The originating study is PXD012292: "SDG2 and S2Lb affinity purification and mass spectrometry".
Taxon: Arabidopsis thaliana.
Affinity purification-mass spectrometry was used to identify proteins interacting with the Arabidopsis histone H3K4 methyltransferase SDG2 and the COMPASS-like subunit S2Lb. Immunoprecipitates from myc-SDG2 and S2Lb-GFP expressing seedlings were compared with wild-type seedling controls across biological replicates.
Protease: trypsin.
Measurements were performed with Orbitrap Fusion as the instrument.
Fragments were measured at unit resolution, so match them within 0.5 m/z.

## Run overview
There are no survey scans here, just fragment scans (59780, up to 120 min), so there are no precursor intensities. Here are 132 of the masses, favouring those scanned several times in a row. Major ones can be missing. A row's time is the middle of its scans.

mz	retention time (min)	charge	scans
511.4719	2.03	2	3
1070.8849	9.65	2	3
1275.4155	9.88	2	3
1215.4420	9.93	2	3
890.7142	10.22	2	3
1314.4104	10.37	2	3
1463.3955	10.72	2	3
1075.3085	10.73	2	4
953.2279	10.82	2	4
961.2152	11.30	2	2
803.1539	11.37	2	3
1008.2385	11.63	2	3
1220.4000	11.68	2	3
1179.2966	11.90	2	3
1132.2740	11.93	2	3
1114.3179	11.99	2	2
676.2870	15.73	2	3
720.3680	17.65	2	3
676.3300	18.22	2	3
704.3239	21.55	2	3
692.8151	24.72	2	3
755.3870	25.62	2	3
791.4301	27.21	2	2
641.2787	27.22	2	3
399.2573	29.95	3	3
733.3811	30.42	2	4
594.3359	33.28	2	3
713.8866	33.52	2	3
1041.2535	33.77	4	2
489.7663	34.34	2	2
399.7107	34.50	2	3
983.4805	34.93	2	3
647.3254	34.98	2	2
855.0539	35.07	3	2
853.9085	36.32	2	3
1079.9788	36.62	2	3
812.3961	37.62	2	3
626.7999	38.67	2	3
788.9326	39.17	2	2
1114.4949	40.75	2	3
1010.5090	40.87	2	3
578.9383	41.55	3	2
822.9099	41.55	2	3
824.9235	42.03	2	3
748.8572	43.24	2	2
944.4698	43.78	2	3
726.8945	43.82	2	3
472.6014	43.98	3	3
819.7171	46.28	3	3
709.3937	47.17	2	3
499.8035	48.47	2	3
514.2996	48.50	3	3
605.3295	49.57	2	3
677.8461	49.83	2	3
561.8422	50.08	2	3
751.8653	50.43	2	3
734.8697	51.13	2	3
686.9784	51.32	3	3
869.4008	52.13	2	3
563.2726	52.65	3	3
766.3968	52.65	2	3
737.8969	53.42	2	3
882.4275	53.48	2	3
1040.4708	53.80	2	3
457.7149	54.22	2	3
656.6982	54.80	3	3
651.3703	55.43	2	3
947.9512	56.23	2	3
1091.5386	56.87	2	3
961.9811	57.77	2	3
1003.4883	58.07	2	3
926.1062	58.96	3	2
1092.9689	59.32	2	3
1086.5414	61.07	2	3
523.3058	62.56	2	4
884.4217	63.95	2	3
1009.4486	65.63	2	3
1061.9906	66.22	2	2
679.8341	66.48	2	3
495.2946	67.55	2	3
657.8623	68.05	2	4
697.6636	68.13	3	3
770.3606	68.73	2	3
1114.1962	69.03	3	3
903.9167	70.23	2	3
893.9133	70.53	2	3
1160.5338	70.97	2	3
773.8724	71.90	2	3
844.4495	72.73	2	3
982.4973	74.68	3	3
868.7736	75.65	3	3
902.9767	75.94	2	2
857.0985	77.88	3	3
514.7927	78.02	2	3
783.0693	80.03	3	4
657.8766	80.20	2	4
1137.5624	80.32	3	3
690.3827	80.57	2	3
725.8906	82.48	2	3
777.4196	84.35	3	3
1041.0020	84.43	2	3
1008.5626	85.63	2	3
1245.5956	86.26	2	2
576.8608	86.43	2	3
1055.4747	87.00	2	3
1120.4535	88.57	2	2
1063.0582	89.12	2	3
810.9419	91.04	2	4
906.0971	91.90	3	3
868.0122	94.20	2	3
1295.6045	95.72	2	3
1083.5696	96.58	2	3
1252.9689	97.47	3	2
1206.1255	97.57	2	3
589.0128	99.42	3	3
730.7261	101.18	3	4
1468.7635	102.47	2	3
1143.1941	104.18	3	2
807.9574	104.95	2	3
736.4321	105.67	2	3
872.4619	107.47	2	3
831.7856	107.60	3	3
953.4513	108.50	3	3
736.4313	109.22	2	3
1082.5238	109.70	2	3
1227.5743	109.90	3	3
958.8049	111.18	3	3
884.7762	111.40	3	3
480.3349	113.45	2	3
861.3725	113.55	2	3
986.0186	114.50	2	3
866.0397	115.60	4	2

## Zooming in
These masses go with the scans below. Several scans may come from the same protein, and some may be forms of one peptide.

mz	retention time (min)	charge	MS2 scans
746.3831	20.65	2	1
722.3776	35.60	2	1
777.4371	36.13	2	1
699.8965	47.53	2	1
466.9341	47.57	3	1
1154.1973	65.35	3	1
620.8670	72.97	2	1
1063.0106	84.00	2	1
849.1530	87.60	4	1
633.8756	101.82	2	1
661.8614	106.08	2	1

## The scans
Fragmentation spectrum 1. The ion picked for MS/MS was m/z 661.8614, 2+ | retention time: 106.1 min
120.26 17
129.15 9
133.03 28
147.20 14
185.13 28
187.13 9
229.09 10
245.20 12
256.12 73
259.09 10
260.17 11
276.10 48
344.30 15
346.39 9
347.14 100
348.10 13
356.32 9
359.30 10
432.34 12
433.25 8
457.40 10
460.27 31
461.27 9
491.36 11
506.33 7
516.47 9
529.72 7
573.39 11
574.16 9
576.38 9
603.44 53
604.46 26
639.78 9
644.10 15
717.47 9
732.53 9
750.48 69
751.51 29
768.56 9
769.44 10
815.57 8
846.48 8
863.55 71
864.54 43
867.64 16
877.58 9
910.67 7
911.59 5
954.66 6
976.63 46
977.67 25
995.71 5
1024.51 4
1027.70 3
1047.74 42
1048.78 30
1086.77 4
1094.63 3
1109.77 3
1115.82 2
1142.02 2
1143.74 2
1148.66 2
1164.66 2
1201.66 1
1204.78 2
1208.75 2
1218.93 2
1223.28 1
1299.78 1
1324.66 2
Proposed peptides: {"DC[Carbamidomethyl]ALIFPFVLK": "99%"}
Source protein: Protein virilizer homolog (VIR, F4J8G7)
Peak identities:
120.26,Imm-F
129.15,y_1-H2O
147.20,y_1
259.09,b_2-NH3
260.17,y_2
276.10,b_2
347.14,b_3
359.30,y_3
432.34,y_7^2 or a_4
460.27,b_4
461.27,b_4+i
506.33,y_4
573.39,b_5
603.44,y_5
604.46,y_5+i
750.48,y_6
751.51,y_6+i
846.48,y_7-NH3
863.55,y_7
864.54,y_7+i
976.63,y_8
977.67,y_8+i
1047.74,y_9
1048.78,y_9+i

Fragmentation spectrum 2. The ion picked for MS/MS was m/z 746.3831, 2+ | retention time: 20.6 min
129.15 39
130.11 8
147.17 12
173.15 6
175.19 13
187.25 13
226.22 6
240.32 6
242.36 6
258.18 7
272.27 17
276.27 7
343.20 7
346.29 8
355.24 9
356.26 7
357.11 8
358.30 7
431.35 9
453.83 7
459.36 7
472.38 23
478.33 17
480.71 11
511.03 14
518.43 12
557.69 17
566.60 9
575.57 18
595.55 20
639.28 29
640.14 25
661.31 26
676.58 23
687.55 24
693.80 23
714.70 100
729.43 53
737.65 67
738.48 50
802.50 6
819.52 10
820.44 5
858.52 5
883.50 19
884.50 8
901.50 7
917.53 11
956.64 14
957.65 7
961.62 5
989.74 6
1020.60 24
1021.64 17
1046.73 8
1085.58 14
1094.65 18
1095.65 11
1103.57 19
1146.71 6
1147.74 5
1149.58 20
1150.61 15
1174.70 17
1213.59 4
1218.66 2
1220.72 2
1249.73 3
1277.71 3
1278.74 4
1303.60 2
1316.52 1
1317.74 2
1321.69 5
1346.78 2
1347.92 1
Proposed peptides: {"TLKEHEYIGM[Oxidation]VR": "99%"}
Source protein: Geranylgeranyl diphosphate reductase, chloroplastic (CHLP, Q9CA67)
Peak identities:
175.19,y_1
187.25,a_2
343.20,b_3
472.38,b_4
478.33,y_4
511.03,y_8^2
575.57,y_9^2
737.65,prec-H2O^2
883.50,y_7
901.50,b_7
1020.60,y_8
1021.64,y_8+i
1149.58,y_9
1150.61,y_9+i
1218.66,b_10
1277.71,y_10
1317.74,b_11

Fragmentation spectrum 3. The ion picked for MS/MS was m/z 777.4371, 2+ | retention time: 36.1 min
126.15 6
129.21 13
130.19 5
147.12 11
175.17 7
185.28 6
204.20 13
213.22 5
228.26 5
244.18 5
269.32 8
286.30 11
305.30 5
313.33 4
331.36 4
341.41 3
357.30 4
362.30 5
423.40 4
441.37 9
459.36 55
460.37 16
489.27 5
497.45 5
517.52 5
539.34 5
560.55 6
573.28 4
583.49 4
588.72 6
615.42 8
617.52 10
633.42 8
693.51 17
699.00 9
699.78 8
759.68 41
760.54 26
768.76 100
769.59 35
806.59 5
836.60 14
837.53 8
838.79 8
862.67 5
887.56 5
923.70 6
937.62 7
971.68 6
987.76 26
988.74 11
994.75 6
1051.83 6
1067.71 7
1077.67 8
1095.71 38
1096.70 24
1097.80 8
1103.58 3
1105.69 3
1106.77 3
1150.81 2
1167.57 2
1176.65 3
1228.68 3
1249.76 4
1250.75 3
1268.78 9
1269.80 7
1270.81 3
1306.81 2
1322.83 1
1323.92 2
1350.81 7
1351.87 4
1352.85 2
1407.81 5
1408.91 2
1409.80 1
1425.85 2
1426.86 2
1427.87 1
Proposed peptides: {"ERPNLLITGTPGTGK": "98%"}
Source protein: Adenylate kinase isoenzyme 6 homolog (AAK6, Q9FJI1)
Peak identities:
129.21,y_1-H2O
147.12,y_1
204.20,y_2
269.32,b_2-NH3
286.30,b_2
305.30,y_3
362.30,y_4
441.37,y_5-H2O
459.36,y_5
460.37,y_5+i
497.45,b_4
617.52,y_7
768.76,prec-H2O^2
836.60,b_7
837.53,b_7+i
937.62,b_8
994.75,b_9
1067.71,a_10
1077.67,b_10-H2O
1095.71,b_10
1096.70,b_10+i
1249.76,b_12
1268.78,y_13
1269.80,y_13+i
1322.83,a_13
1350.81,b_13
1351.87,b_13+i
1407.81,b_14
1408.91,b_14+i

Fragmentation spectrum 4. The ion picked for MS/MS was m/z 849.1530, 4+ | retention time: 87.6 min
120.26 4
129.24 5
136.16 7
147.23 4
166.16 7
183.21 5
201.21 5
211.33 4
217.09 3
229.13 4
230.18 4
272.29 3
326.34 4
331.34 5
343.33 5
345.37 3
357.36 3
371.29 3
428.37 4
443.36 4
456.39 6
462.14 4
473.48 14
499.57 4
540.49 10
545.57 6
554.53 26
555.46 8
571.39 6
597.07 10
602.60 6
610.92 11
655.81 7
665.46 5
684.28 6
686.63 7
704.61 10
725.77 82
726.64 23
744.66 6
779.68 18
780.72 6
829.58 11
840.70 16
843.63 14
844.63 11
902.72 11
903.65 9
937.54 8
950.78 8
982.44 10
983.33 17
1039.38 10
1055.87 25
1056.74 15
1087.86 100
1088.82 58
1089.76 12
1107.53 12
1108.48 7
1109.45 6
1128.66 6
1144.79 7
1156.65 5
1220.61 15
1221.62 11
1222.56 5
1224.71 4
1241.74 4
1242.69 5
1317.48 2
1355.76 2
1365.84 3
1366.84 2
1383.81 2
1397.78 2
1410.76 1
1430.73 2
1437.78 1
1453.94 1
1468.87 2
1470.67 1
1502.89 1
Proposed peptides: {"M[Oxidation]DNC[Carbamidomethyl]KPC[Carbamidomethyl]GGAIPLC[Carbamidomethyl]M[Oxidation]VGEFNLPLDIIDRR": "90%"}
Source protein: Geranylgeranyl diphosphate reductase, chloroplastic (CHLP, Q9CA67)
Peak identities:
166.16,y_2^2
331.34,y_2
428.37,y_3-H2O
554.53,b_10^2
610.92,b_11^2
686.63,y_11^2
725.77,y_18^3
779.68,y_13^2
902.72,y_15^2
982.44,y_16^2
1039.38,y_17^2
1087.86,y_18^2
1107.53,b_10
1108.48,b_10+i
1220.61,b_11
1221.62,b_11+i
1224.71,y_10
1317.48,b_12

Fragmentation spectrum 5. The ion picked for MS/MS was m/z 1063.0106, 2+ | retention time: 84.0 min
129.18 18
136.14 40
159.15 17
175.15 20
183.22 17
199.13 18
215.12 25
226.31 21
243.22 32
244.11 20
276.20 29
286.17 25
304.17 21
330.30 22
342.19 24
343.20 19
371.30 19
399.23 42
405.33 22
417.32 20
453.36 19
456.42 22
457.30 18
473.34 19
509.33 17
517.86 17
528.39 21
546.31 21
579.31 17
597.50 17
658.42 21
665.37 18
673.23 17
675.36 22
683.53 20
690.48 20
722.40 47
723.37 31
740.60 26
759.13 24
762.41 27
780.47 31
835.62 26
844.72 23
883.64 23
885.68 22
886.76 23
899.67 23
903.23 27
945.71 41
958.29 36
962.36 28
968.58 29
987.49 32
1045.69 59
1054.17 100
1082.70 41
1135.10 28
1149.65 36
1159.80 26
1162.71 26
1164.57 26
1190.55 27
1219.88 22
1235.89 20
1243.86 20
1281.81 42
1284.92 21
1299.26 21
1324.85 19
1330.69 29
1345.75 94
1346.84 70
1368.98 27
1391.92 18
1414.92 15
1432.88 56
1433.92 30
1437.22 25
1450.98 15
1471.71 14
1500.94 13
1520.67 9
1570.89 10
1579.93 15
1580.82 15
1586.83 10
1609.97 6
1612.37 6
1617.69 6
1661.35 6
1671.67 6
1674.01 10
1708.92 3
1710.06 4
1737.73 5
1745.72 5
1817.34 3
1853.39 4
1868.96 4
Proposed peptides: {"SESLEFSPVENAIGM[Oxidation]IETR": "99%"}
Source protein: Guanine nucleotide exchange factor SPIKE 1 (SPK1, Q8SAB7)
Peak identities:
175.15,y_1
199.13,b_2-H2O
276.20,y_2 or a_3
286.17,b_3-H2O
304.17,b_3
399.23,b_4-H2O
405.33,y_3
417.32,b_4
528.39,b_5-H2O
546.31,b_5
665.37,y_5
675.36,b_6-H2O
722.40,y_6
762.41,b_7-H2O
780.47,b_7
835.62,y_7
1054.17,prec-H2O^2
1149.65,y_10
1345.75,y_12
1346.84,y_12+i
1432.88,y_13
1433.92,y_13+i
1579.93,y_14
1580.82,y_14+i
1708.92,y_15
1710.06,y_15+i

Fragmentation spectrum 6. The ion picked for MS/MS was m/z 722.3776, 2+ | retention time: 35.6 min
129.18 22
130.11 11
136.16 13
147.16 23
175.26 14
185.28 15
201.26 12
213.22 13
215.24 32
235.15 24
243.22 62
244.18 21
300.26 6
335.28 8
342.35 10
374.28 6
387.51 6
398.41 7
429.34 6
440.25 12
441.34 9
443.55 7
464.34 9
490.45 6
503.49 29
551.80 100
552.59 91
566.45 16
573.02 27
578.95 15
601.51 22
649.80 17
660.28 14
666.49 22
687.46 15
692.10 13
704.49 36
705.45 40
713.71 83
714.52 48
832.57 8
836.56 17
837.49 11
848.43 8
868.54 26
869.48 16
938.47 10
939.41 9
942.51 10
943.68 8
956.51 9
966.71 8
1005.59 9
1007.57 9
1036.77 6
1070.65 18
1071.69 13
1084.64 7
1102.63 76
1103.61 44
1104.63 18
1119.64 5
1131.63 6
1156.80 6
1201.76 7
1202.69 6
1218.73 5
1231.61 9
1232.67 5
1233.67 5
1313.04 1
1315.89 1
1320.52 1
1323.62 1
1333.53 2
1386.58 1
Proposed peptides: {"ELVPHYLQESTK": "98%"}
Source protein: Guanine nucleotide exchange factor SPIKE 1 (SPK1, Q8SAB7)
Peak identities:
129.18,y_1-H2O
136.16,Imm-Y
147.16,y_1
215.24,a_2
243.22,b_2
335.28,y_3
342.35,b_3
464.34,y_4
503.49,y_8^2
551.80,y_9^2
601.51,y_10^2
687.46,y_6-H2O
705.45,y_6
713.71,prec-H2O^2
868.54,y_7
869.48,y_7+i
1005.59,y_8
1084.64,y_9-H2O
1102.63,y_9
1103.61,y_9+i
1201.76,y_10
1202.69,y_10+i

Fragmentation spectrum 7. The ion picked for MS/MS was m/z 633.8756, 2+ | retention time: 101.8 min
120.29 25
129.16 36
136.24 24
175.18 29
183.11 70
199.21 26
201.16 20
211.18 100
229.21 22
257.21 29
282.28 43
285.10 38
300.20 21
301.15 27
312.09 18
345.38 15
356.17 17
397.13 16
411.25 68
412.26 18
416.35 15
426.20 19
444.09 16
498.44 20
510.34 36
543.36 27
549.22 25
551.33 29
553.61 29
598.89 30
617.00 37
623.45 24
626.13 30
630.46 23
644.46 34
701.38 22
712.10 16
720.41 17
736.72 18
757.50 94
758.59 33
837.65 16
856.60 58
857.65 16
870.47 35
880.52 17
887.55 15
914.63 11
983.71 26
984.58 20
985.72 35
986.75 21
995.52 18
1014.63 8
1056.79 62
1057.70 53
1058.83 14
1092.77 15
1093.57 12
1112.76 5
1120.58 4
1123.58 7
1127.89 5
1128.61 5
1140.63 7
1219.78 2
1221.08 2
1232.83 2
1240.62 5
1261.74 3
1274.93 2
Proposed peptides: {"[Delta:H(2)C(2)]-LAAEVLDIIQR": "90%"}
Source protein: DUF676 domain-containing protein (At5g51180, A0A178UMN7)
Peak identities:
175.18,y_1
183.11,a_2
211.18,b_2
282.28,b_3
411.25,b_4
412.26,b_4+i
416.35,y_3
510.34,b_5
623.45,b_6
644.46,y_5
720.41,b_7-H2O
757.50,y_6
758.59,y_6+i
856.60,y_7
857.65,y_7+i
985.72,y_8
986.75,y_8+i
1056.79,y_9
1092.77,b_10
1093.57,b_10+i
1127.89,y_10

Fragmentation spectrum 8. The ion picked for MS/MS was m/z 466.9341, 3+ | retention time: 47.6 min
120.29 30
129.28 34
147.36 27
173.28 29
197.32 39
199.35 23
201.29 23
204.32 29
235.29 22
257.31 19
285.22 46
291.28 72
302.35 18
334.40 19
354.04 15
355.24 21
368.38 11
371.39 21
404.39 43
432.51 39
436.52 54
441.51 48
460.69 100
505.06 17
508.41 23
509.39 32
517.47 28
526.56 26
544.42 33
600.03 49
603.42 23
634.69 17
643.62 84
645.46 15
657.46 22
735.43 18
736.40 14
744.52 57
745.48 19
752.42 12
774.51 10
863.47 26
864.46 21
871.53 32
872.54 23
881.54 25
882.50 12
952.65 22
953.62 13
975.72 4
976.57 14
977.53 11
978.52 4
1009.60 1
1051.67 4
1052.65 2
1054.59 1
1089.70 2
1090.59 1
Proposed peptides: {"ISFVAHSLGGLAAR": "98%"}
Source protein: DUF676 domain-containing protein (At5g51180, A0A178UMN7)
Peak identities:
120.29,Imm-F
173.28,a_2
201.29,b_2
441.51,y_9^2
517.47,y_11-H2O^2
526.56,y_11^2
544.42,y_6
600.03,y_12^2
643.62,y_13^2
657.46,y_7
744.52,y_8
745.48,y_8+i
881.54,y_9
882.50,y_9+i
952.65,y_10
953.62,y_10+i
1051.67,y_11
1052.65,y_11+i

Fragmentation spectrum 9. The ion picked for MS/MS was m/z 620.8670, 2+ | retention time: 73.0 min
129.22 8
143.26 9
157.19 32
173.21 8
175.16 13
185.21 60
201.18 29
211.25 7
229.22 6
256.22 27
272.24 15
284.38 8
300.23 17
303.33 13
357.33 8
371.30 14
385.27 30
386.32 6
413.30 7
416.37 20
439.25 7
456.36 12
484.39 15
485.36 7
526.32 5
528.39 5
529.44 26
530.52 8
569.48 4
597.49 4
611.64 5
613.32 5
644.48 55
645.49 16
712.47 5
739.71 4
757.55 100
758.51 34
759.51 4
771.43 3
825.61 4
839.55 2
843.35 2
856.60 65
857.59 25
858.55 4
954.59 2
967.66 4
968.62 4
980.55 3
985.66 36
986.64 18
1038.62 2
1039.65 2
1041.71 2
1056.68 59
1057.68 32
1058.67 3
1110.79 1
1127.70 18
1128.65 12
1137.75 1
Against scan 7, this peptide measures about 26.02 Da lighter. The peaks in common include scan 7's y_1, y_3, y_5, y_6, y_7, y_8, y_9 and y_10. Moved by the same mass: that scan's b_2 to 185.21, b_3 to 256.22, b_4 to 385.27, b_5 to 484.39, b_6 to 597.49.
Proposed peptides: {"LAAEVLDIIQR": "99%"}
Source protein: DUF676 domain-containing protein (At5g51180, A0A178UMN7)
Peak identities:
157.19,a_2 or y_1-H2O
175.16,y_1
185.21,b_2
256.22,b_3
303.33,y_2
357.33,a_4
385.27,b_4
386.32,b_4+i
416.37,y_3
456.36,a_5
484.39,b_5
485.36,b_5+i
529.44,y_4
530.52,y_4+i
569.48,a_6
597.49,b_6
644.48,y_5
645.49,y_5+i
712.47,b_7
757.55,y_6
758.51,y_6+i
825.61,b_8
839.55,y_7-NH3
856.60,y_7
857.59,y_7+i
967.66,y_8-H2O
985.66,y_8
986.64,y_8+i
1056.68,y_9
1057.68,y_9+i
1110.79,y_10-NH3
1127.70,y_10
1128.65,y_10+i

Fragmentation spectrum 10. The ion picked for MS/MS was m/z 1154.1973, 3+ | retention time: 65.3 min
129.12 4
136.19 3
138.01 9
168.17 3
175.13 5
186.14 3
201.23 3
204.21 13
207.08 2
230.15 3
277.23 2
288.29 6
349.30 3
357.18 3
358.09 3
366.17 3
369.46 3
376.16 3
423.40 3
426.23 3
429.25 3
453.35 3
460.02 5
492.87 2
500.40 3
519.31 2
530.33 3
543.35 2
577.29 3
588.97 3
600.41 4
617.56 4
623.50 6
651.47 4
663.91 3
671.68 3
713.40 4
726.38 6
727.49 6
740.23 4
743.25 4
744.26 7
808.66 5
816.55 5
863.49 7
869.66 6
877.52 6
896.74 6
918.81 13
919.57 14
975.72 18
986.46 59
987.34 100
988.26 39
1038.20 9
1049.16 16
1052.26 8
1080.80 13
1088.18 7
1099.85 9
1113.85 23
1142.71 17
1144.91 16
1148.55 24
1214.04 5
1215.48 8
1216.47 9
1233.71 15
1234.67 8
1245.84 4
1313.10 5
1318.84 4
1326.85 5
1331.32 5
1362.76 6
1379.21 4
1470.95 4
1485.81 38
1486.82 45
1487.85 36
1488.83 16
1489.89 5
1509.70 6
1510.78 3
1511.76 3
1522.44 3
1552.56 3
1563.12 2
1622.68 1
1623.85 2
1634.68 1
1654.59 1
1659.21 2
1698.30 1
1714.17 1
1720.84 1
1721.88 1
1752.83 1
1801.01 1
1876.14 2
Proposed peptides: {"YGHYENIRPDSFQ[Deamidated]TQIFEGPDTDTETEIR as its M+1 isotope": "30%", "YGHYENIRPDSFQTQ[Deamidated]IFEGPDTDTETEIR as its M+1 isotope": "30%", "YGHYENIRPDSFQTQIFEGPDTDTETEIR as its M+2 isotope": "25%"}
The 1 Da shift has two readings: isotope or deamidation.
Source protein: Guanine nucleotide exchange factor SPIKE 1 (SPK1, Q8SAB7)
Peak identities, taking the likeliest candidate:
175.13,y_1
288.29,y_2
358.09,b_3
588.97,y_10^2
623.50,b_10^2
863.49,y_7
877.52,b_7
919.57,b_15^2
975.72,b_16^2 or b_25-H2O^3
1049.16,b_17^2
1080.80,y_27^3
1099.85,y_28^3
1113.85,b_18^2
1142.71,b_19^2
1214.04,y_21^2
1215.48,y_11-H2O
1216.47,y_11-NH3
1233.71,y_11
1234.67,y_11+i
1362.76,y_12
1509.70,y_13
1510.78,y_13+i
1522.44,b_26^2
1622.68,y_14

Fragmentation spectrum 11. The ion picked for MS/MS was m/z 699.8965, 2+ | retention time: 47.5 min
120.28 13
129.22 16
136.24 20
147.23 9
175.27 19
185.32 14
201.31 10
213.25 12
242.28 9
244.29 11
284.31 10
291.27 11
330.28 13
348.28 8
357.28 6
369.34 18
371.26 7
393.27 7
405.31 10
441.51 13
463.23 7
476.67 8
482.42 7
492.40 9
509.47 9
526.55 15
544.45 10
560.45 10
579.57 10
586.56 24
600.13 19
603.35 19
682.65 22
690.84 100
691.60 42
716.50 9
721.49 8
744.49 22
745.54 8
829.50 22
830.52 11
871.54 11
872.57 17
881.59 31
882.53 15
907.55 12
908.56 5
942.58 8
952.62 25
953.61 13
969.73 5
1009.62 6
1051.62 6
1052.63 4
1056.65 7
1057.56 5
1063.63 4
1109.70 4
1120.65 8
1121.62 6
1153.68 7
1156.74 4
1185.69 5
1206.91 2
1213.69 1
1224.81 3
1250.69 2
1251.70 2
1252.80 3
Same neutral mass as scan 8, in a different charge state and at about the same time. Recurring here: scan 8's b_2, y_6, y_8, y_9, y_9^2, y_10, y_11 and y_12^2.
Proposed peptides: {"ISFVAHSLGGLAAR": "99%"}
Source protein: DUF676 domain-containing protein (At5g51180, A0A178UMN7)
Peak identities:
120.28,Imm-F
175.27,y_1
201.31,b_2
330.28,b_3-H2O
348.28,b_3
441.51,y_9^2
526.55,y_11^2 or y_6-H2O
544.45,y_6
600.13,y_12^2
690.84,prec-H2O^2
744.49,y_8
745.54,y_8+i
881.59,y_9
882.53,y_9+i
952.62,y_10
953.61,y_10+i
969.73,b_10
1051.62,y_11
1052.63,y_11+i
1153.68,b_12
1206.91,b_13-H2O
1224.81,b_13

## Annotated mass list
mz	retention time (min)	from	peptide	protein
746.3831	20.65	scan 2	TLKEHEYIGM[Oxidation]VR	CHLP
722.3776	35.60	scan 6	ELVPHYLQESTK	SPK1
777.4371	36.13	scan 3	ERPNLLITGTPGTGK	AAK6
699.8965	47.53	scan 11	ISFVAHSLGGLAAR	DUF676 domain-containing protein (A0A178UMN7)
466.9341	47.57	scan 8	ISFVAHSLGGLAAR	DUF676 domain-containing protein (A0A178UMN7)
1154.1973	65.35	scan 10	YGHYENIRPDSFQ[Deamidated]TQIFEGPDTDTETEIR as its M+1 isotope (uncertain)	SPK1
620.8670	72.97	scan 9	LAAEVLDIIQR	DUF676 domain-containing protein (A0A178UMN7)
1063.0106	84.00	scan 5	SESLEFSPVENAIGM[Oxidation]IETR	SPK1
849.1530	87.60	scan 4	M[Oxidation]DNC[Carbamidomethyl]KPC[Carbamidomethyl]GGAIPLC[Carbamidomethyl]M[Oxidation]VGEFNLPLDIIDRR	CHLP
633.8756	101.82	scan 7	[Delta:H(2)C(2)]-LAAEVLDIIQR	DUF676 domain-containing protein (A0A178UMN7)
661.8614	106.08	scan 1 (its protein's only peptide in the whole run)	DC[Carbamidomethyl]ALIFPFVLK	VIR (rests on one peptide)

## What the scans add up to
- Scans 2 and 4: 2 peptides of Geranylgeranyl diphosphate reductase, chloroplastic (CHLP, Q9CA67). These scans cover residues 88-116 and 135-146 of its 467 residues.
- Scans 5, 6 and 10: 3 peptides of Guanine nucleotide exchange factor SPIKE 1 (SPK1, Q8SAB7). These scans cover residues 55-83, 591-602 and 1692-1710 of its 1830 residues.
- Scans 7, 8, 9 and 11: 2 peptides of DUF676 domain-containing protein (At5g51180, A0A178UMN7). These scans cover residues 89-99 and 106-119 of its 357 residues.